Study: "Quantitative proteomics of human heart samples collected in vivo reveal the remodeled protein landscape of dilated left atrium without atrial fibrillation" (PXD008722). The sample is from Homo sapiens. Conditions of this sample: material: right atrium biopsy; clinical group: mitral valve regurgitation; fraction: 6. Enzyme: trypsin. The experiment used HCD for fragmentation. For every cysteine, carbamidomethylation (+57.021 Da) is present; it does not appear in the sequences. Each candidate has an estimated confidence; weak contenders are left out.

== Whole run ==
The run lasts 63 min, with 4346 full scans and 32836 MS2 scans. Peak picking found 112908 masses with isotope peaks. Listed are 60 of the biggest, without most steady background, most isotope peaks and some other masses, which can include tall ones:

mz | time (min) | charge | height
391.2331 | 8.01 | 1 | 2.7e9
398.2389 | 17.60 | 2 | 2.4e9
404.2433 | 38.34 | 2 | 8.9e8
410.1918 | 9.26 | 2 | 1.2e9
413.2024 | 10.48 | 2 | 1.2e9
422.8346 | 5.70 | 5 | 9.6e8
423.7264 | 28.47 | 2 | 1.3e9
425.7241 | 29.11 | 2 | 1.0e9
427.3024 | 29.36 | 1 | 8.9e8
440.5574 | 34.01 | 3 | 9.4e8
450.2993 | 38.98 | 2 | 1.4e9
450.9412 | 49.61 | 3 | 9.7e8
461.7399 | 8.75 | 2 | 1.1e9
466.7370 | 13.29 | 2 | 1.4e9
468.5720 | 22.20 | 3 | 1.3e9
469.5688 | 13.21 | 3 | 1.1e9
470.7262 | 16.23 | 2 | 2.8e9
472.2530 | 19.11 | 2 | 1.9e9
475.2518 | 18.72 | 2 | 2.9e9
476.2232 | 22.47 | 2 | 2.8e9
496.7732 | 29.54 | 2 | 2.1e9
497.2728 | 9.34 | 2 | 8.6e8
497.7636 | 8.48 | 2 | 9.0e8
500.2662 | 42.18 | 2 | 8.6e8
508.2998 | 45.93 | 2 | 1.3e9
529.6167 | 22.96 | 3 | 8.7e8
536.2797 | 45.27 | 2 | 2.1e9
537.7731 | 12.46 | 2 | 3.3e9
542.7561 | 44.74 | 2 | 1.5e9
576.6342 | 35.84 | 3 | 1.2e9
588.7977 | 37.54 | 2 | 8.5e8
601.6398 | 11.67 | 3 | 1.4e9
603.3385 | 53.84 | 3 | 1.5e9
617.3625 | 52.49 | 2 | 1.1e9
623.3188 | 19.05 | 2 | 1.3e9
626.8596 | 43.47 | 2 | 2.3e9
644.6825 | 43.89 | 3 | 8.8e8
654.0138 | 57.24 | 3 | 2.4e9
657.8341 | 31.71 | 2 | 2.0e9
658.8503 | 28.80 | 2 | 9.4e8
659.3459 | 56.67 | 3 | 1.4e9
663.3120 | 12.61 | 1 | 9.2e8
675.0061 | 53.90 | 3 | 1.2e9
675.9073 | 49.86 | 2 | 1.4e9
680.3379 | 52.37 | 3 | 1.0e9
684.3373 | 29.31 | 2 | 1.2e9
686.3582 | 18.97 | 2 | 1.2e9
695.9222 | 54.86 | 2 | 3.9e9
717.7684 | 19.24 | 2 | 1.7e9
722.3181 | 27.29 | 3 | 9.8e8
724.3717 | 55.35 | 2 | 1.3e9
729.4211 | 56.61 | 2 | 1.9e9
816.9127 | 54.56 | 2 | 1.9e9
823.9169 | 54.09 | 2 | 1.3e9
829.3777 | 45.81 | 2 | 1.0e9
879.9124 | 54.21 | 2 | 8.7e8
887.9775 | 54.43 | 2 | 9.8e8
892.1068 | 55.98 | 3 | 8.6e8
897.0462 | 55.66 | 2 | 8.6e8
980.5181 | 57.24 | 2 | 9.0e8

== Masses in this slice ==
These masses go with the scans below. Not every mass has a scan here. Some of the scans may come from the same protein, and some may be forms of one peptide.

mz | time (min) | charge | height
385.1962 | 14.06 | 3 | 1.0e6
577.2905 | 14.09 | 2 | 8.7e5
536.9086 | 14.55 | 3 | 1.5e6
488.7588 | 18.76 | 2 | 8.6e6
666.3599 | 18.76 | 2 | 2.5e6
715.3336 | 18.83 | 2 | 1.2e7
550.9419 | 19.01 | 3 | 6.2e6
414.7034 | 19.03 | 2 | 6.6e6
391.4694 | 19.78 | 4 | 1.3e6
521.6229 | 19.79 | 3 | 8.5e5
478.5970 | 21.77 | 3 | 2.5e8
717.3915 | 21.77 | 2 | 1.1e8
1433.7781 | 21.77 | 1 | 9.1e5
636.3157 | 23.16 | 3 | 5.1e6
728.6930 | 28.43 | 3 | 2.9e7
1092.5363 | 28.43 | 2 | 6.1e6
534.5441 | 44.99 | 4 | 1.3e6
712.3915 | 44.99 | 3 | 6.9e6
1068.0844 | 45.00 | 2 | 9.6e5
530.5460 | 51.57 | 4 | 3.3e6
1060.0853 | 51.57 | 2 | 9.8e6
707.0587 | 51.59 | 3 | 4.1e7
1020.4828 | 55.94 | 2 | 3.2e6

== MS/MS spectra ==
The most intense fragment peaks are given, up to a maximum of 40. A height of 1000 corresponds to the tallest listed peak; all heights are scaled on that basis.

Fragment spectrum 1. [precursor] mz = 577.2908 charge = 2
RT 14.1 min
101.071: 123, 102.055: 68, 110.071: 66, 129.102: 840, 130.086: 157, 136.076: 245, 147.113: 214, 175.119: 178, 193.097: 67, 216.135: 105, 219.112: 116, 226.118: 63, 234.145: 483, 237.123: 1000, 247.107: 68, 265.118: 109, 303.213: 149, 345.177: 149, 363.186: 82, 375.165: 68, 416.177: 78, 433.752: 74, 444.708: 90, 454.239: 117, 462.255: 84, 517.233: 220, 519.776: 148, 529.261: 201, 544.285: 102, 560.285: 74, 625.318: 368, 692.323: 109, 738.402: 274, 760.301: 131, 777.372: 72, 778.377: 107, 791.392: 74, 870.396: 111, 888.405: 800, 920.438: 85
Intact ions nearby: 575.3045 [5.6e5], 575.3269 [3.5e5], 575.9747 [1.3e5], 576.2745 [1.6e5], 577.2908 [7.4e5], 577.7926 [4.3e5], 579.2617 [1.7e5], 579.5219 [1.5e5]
Best hit: DGDKIYVESK (very strong)
Ion assignments:
| m/z | ion |
|---|---|
| 102.055 | immonium E |
| 129.102 | y1-H2O+ |
| 130.086 | y1-NH3+ |
| 136.076 | immonium Y |
| 147.113 | y1+ |
| 216.135 | y2-H2O+ |
| 234.145 | y2+ |
| 345.177 | y3-H2O+ |
| 363.186 | y3+ |
| 416.177 | b4+ |
| 433.752 | y7++ |
| 462.255 | y4+ |
| 519.776 | y9++ |
| 529.261 | b5+ |
| 625.318 | y5+ |
| 692.323 | b6+ |
| 738.402 | y6+ |
| 791.392 | b7+ |
| 920.438 | b8+ |

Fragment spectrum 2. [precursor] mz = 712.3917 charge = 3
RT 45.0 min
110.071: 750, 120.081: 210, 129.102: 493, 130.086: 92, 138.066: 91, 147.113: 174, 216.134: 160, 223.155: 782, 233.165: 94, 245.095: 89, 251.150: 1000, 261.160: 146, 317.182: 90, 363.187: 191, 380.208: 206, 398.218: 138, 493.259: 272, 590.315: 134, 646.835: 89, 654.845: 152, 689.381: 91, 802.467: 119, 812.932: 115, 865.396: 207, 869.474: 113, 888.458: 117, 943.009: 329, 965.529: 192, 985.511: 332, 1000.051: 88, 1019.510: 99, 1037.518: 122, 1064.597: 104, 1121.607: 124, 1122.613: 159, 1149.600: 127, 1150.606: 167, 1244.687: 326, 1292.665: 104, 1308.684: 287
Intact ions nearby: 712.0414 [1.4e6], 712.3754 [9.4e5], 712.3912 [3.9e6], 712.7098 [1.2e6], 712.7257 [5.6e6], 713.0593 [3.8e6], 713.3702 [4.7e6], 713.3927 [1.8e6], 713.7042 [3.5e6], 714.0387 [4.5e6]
Best hit: HLFLTSKPM(ox)VYLVNLSEK (very strong)
Ion assignments:
| m/z | ion |
|---|---|
| 110.071 | immonium H |
| 120.081 | immonium F |
| 129.102 | y1-H2O+ |
| 130.086 | y1-NH3+ |
| 147.113 | y1+ |
| 216.134 | int(SK) |
| 223.155 | a2+ |
| 233.165 | int(LF-CO) |
| 245.095 | int(PM(ox)) |
| 251.150 | b2+ |
| 261.160 | int(LF) |
| 317.182 | int(TSK) |
| 363.187 | y3+ |
| 380.208 | b3-H2O+ |
| 398.218 | b3+ |
| 590.315 | y5+ |
| 654.845 | y11++ |
| 689.381 | y6+ |
| 802.467 | y7+ |
| 812.932 | y14++ |
| 869.474 | y15++ |
| 943.009 | y16++ |
| 965.529 | y8+ |
| 1064.597 | y9+ |
| 1244.687 | y11-CH4SO+ |
| 1308.684 | y11+ |

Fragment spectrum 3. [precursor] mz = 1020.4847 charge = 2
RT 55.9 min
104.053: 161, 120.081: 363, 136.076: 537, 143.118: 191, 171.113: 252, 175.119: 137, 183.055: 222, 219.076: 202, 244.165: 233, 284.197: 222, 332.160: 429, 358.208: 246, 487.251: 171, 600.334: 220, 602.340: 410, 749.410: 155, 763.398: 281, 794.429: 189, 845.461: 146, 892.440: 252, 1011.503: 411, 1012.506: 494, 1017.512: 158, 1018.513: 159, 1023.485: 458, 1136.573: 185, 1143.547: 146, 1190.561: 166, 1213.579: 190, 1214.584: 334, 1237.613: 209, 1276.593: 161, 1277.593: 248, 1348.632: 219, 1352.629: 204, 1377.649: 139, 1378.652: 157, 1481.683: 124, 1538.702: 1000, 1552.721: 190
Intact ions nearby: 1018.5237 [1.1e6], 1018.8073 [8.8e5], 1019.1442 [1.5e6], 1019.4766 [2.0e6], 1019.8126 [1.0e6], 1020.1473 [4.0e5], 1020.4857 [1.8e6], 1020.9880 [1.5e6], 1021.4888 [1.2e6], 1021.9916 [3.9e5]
Best hit: GIIW(diox)GEDTLMEYLENPK (strong)
Ion assignments:
| m/z | ion |
|---|---|
| 104.053 | immonium M |
| 136.076 | immonium Y |
| 143.118 | a2+ |
| 171.113 | b2+ |
| 244.165 | y2+ |
| 284.197 | b3+ |
| 332.160 | int(IW(diox)) |
| 358.208 | y3+ |
| 487.251 | y4+ |
| 600.334 | y5+ |
| 763.398 | y6+ |
| 892.440 | y7+ |
| 1023.485 | y8+ |
| 1136.573 | y9+ |
| 1237.613 | y10+ |
| 1352.629 | y11+ |
| 1481.683 | y12+ |
| 1538.702 | y13+ |

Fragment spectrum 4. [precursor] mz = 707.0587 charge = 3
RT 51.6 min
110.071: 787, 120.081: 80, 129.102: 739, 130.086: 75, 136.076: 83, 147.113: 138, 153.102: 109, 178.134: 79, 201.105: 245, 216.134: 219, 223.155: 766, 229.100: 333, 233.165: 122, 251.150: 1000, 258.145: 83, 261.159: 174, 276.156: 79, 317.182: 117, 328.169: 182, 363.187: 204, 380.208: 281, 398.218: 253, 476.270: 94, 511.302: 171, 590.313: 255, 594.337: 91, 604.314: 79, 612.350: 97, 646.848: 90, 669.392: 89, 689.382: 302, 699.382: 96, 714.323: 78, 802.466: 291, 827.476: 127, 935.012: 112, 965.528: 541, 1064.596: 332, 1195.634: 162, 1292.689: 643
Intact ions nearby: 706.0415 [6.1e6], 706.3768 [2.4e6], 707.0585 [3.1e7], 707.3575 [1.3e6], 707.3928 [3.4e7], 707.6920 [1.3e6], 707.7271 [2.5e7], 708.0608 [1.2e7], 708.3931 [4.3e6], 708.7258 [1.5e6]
Compared with scan 2, this peptide measures about 16.00 Da lighter. Shared peaks include scan 2's b3+, y1+, y3+, y5+, y6+, y7+, y8+ and y9+. Moved by the same mass, divided by the ion's charge: that scan's y11+ to 1292.689, y11++ to 646.848, y16++ to 935.012.
Best hit: HLFLTSKPMVYLVNLSEK (very strong)
Ion assignments:
| m/z | ion |
|---|---|
| 110.071 | immonium H |
| 120.081 | immonium F |
| 129.102 | y1-H2O+ |
| 130.086 | y1-NH3+ |
| 136.076 | immonium Y |
| 147.113 | y1+ |
| 201.105 | int(PM-CO) |
| 216.134 | int(SK) |
| 223.155 | a2+ |
| 229.100 | int(PM) |
| 233.165 | int(LF-CO) |
| 251.150 | b2+ |
| 258.145 | y2-H2O+ |
| 261.159 | int(LF) |
| 276.156 | y2+ |
| 317.182 | int(TSK) |
| 328.169 | int(PMV) |
| 363.187 | y3+ |
| 380.208 | b3-H2O+ |
| 398.218 | b3+ |
| 476.270 | y4+ |
| 511.302 | b4+ |
| 590.313 | y5+ |
| 594.337 | b5-H2O+ |
| 604.314 | int(PMVYL) |
| 612.350 | b5+ |
| 646.848 | y11++ |
| 689.382 | y6+ |
| 699.382 | b6+ |
| 802.466 | y7+ |
| 827.476 | b7+ |
| 935.012 | y16++ |
| 965.528 | y8+ |
| 1064.596 | y9+ |
| 1195.634 | y10+ |
| 1292.689 | y11+ |

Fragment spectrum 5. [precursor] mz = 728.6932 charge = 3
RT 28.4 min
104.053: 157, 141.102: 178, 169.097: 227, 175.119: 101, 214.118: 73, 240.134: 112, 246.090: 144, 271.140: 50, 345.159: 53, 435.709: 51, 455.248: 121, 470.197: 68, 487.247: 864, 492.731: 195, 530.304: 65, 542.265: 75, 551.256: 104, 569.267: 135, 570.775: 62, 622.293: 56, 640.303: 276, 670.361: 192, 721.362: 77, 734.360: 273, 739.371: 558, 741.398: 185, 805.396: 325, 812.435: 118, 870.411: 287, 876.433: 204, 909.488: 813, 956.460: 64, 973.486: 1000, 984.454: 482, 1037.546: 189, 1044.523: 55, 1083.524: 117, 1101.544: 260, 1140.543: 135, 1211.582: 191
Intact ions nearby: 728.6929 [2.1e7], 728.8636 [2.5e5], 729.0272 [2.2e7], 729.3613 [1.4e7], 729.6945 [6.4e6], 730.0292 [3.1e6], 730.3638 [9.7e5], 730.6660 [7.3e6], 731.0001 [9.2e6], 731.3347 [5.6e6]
Best hit: SGSHTVAVMNVGAPAAGM(ox)NAAVR (very strong)
Ion assignments:
| m/z | ion |
|---|---|
| 104.053 | immonium M |
| 141.102 | int(AP-CO) |
| 169.097 | int(AP) |
| 175.119 | y1+ |
| 214.118 | int(NV) |
| 240.134 | int(APA) |
| 246.090 | int(MN) |
| 271.140 | int(NVG) |
| 345.159 | int(VMN) |
| 435.709 | b9++ |
| 455.248 | y10-CH4SO++ |
| 470.197 | b5+ |
| 487.247 | y10++ |
| 492.731 | b10++ |
| 530.304 | y5+ |
| 542.265 | b11++ |
| 551.256 | b6-H2O+ |
| 569.267 | b6+ |
| 570.775 | b12++ |
| 622.293 | b7-H2O+ |
| 640.303 | b7+ |
| 670.361 | y7-CH4SO+ |
| 721.362 | b8-H2O+ |
| 734.360 | y7+ |
| 739.371 | b8+ |
| 741.398 | y8-CH4SO+ |
| 805.396 | y8+ |
| 812.435 | y9-CH4SO+ |
| 870.411 | b9+ |
| 876.433 | y9+ |
| 909.488 | y10-CH4SO+ |
| 956.460 | y10-NH3+ |
| 973.486 | y10+ |
| 984.454 | b10+ |
| 1037.546 | y12-CH4SO+ |
| 1044.523 | y11+ |
| 1083.524 | b11+ |
| 1101.544 | y12+ |
| 1140.543 | b12+ |
| 1211.582 | b13+ |

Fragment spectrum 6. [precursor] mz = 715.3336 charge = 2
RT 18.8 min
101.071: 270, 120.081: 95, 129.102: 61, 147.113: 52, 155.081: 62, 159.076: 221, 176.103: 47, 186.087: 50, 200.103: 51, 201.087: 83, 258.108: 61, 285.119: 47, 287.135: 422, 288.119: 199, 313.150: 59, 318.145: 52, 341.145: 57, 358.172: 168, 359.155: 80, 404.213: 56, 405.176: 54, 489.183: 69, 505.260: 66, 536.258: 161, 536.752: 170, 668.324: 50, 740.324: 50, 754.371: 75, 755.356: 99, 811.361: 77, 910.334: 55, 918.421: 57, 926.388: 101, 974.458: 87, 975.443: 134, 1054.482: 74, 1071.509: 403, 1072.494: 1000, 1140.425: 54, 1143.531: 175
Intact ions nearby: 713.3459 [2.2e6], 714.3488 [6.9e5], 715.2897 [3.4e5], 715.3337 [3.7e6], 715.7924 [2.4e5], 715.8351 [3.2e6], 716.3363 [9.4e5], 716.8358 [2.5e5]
Best hit: TGQAPGYSYTAAN(deam)K (strong)
Ion assignments:
| m/z | ion |
|---|---|
| 101.071 | immonium Q |
| 129.102 | y1-H2O+ |
| 147.113 | y1+ |
| 155.081 | int(PG) |
| 159.076 | b2+ |
| 186.087 | int(GQ) |
| 200.103 | int(QA) |
| 258.108 | int(AAN(deam)) |
| 287.135 | b3+ |
| 318.145 | int(PGY) |
| 341.145 | b4-NH3+ |
| 358.172 | b4+ |
| 359.155 | int(TAAN(deam)) |
| 404.213 | y4+ |
| 405.176 | int(PGYS) |
| 505.260 | y5+ |
| 536.752 | y10++ |
| 668.324 | y6+ |
| 755.356 | y7+ |
| 918.421 | y8+ |
| 975.443 | y9+ |
| 1054.482 | y10-H2O+ |
| 1072.494 | y10+ |
| 1143.531 | y11+ |

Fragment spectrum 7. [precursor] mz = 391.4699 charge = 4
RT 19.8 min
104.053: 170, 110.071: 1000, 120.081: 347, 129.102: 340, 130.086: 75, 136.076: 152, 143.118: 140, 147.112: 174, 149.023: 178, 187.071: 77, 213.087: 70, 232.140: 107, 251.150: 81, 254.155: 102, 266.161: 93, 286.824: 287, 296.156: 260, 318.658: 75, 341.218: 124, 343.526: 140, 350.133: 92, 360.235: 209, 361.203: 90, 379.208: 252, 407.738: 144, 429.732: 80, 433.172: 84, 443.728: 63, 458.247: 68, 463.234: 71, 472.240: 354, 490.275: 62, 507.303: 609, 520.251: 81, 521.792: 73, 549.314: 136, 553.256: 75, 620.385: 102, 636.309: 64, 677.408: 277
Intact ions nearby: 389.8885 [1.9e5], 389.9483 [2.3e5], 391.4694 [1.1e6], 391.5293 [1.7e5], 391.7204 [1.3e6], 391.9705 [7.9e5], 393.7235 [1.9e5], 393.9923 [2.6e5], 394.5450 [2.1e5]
Best hit: HKTGPN(deam)LHGLFGRK (very strong)
Ion assignments:
| m/z | ion |
|---|---|
| 110.071 | immonium H |
| 120.081 | immonium F |
| 129.102 | y1-H2O+ |
| 130.086 | y1-NH3+ |
| 147.112 | y1+ |
| 213.087 | int(PN(deam)) |
| 251.150 | int(LH) |
| 254.155 | y4++ |
| 266.161 | b2+ |
| 296.156 | b8+++ |
| 318.658 | b6++ |
| 360.235 | y3+ |
| 407.738 | y7++ |
| 443.728 | b8++ |
| 463.234 | b9-H2O++ |
| 472.240 | b9++ |
| 490.275 | y4-NH3+ |
| 507.303 | y4+ |
| 520.251 | int(PN(deam)LHG) |
| 521.792 | y9++ |
| 620.385 | y5+ |
| 636.309 | b6+ |
| 677.408 | y6+ |

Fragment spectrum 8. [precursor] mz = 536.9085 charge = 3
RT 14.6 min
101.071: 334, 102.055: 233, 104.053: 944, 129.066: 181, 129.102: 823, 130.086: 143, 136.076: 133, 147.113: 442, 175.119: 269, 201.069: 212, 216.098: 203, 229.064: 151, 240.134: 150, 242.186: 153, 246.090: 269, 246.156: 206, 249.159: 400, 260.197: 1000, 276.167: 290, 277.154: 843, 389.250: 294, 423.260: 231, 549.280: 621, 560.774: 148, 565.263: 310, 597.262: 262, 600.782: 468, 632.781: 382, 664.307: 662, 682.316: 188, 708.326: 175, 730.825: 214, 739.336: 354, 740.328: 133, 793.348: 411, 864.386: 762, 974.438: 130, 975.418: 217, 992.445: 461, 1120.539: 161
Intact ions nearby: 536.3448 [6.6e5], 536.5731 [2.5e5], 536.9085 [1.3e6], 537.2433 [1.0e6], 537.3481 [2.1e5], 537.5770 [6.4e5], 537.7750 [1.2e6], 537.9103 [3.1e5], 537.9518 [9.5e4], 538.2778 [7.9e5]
Best hit: MNNEKQAEDCITR (very strong)
Ion assignments:
| m/z | ion |
|---|---|
| 101.071 | immonium Q |
| 102.055 | immonium E |
| 104.053 | immonium M |
| 175.119 | y1+ |
| 229.064 | b2-NH3+ |
| 246.090 | b2+ |
| 276.167 | y2+ |
| 389.250 | y3+ |
| 549.280 | y4+ |
| 560.774 | y9++ |
| 664.307 | y5+ |
| 682.316 | y11++ |
| 730.825 | y12-NH3++ |
| 739.336 | y12++ |
| 793.348 | y6+ |
| 864.386 | y7+ |
| 974.438 | y8-H2O+ |
| 975.418 | y8-NH3+ |
| 992.445 | y8+ |
| 1120.539 | y9+ |

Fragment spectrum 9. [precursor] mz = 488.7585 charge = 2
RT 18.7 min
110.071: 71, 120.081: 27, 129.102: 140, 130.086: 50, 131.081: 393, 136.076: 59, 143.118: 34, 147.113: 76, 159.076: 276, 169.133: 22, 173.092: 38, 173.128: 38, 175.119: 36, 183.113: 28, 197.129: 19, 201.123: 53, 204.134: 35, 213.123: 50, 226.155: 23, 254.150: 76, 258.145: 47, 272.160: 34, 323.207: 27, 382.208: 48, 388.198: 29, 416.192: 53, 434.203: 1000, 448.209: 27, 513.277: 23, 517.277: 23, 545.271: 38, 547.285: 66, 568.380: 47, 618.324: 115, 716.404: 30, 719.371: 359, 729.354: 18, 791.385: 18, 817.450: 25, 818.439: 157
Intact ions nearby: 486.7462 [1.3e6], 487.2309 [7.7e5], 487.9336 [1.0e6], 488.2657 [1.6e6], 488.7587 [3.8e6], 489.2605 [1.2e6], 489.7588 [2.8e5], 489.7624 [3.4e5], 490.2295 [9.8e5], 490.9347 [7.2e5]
Best hit: unknown

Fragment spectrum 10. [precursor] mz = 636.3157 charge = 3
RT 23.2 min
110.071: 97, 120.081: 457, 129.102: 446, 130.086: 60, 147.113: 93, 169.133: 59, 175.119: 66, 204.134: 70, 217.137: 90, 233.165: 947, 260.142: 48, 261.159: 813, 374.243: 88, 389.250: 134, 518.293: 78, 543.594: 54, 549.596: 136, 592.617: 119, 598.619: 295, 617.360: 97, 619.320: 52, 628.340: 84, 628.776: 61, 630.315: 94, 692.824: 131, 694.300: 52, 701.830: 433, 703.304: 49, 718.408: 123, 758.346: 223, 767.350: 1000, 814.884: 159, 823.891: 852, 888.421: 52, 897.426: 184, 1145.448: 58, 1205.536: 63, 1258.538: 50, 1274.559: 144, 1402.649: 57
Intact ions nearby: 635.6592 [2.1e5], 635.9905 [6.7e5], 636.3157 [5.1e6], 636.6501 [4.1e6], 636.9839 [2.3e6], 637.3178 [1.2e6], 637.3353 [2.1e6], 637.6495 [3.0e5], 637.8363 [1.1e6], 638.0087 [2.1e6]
Best hit: no confident match

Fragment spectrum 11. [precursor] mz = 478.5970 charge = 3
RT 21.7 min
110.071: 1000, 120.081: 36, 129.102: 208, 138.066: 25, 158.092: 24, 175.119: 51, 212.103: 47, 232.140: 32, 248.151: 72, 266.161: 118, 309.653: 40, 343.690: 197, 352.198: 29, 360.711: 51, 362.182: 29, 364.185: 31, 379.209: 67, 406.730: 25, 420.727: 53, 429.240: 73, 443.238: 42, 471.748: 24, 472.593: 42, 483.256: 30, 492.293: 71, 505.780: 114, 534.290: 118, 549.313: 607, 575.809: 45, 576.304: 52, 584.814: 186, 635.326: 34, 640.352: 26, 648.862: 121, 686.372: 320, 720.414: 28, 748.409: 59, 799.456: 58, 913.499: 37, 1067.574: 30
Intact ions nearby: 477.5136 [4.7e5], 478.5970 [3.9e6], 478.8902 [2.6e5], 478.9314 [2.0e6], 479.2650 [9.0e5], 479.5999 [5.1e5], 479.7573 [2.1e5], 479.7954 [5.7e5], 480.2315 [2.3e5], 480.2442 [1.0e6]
Best hit: HKTGPNLHGLFGR (very strong)
Ion assignments:
| m/z | ion |
|---|---|
| 110.071 | immonium H |
| 120.081 | immonium F |
| 158.092 | y1-NH3+ |
| 175.119 | y1+ |
| 212.103 | int(PN) |
| 232.140 | y2+ |
| 248.151 | b2-H2O+ |
| 266.161 | b2+ |
| 309.653 | b6-NH3++ |
| 343.690 | y6++ |
| 362.182 | y3-NH3+ |
| 379.209 | y3+ |
| 443.238 | b8++ |
| 471.748 | b9++ |
| 472.593 | precursor-H2O+++ |
| 492.293 | y4+ |
| 505.780 | y9++ |
| 534.290 | y10++ |
| 549.313 | y5+ |
| 575.809 | y11-H2O++ |
| 576.304 | y11-NH3++ |
| 584.814 | y11++ |
| 635.326 | b6+ |
| 640.352 | y12-NH3++ |
| 648.862 | y12++ |
| 686.372 | y6+ |
| 720.414 | a7+ |
| 748.409 | b7+ |
| 799.456 | y7+ |
| 913.499 | y8+ |
| 1067.574 | y10+ |

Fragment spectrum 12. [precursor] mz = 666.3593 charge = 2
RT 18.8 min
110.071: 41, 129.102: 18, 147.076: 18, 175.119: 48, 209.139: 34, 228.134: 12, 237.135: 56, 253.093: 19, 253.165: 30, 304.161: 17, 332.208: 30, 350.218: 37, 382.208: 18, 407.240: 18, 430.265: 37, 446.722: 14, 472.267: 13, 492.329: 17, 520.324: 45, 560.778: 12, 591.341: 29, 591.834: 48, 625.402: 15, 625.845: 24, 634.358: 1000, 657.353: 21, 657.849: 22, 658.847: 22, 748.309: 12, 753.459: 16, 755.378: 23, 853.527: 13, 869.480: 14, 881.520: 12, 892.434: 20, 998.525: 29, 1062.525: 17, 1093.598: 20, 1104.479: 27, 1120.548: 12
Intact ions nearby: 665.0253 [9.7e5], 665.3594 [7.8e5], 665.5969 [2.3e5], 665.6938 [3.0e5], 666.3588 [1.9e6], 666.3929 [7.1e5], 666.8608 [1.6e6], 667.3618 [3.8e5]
Best hit: IRELLQQM(ox)ER (strong)
Ion assignments:
| m/z | ion |
|---|---|
| 175.119 | y1+ |
| 253.165 | b2-NH3+ |
| 304.161 | y2+ |
| 382.208 | b3-NH3+ |
| 625.402 | b5+ |
| 634.358 | precursor-CH4SO++ |
| 657.353 | precursor-H2O++ |
| 657.849 | precursor-NH3++ |
| 753.459 | b6+ |
| 853.527 | a7+ |
| 869.480 | y7-CH4SO+ |
| 881.520 | b7+ |
| 998.525 | y8-CH4SO+ |
| 1062.525 | y8+ |
| 1093.598 | b9-CH4SO+ |

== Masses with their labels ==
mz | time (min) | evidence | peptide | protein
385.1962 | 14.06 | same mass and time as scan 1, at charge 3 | DGDKIYVESK | TBCEL
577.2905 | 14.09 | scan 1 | DGDKIYVESK | TBCEL
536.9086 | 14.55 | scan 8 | MNNEKQAEDCITR | LANCL1
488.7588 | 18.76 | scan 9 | unknown | -
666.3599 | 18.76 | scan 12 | IRELLQQM(ox)ER | LANCL1
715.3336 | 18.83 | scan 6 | TGQAPGYSYTAAN(deam)K | CYCS
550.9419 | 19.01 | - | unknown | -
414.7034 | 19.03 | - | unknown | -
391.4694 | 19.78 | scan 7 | HKTGPN(deam)LHGLFGRK | CYCS
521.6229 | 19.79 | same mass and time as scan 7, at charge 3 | HKTGPN(deam)LHGLFGRK | CYCS
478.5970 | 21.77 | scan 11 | HKTGPNLHGLFGR | CYCS
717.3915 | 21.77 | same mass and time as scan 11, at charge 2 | HKTGPNLHGLFGR | CYCS
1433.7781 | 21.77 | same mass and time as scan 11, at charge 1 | HKTGPNLHGLFGR | CYCS
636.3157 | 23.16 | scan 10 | unknown | -
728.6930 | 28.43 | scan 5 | SGSHTVAVMNVGAPAAGM(ox)NAAVR | PFKM
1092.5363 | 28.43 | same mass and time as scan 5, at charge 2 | SGSHTVAVMNVGAPAAGM(ox)NAAVR | PFKM
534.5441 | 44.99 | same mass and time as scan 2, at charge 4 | HLFLTSKPM(ox)VYLVNLSEK | OLA1
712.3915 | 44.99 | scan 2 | HLFLTSKPM(ox)VYLVNLSEK | OLA1
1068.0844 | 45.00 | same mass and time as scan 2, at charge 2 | HLFLTSKPM(ox)VYLVNLSEK | OLA1
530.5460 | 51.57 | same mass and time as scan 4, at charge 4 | HLFLTSKPMVYLVNLSEK | OLA1
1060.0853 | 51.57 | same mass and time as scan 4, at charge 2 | HLFLTSKPMVYLVNLSEK | OLA1
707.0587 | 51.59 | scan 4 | HLFLTSKPMVYLVNLSEK | OLA1
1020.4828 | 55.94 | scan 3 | GIIW(diox)GEDTLMEYLENPK | CYCS

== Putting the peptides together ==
- Scans 3, 6, 7 and 11: 4 peptides of Cytochrome c (CYCS, P99999). These scans cover residues 27-54 and 57-73 of its 105 residues.
- Scans 8 and 12: 2 peptides of Glutathione S-transferase LANCL1 (LANCL1, O43813). These scans cover residues 40-49 and 124-136 of its 399 residues.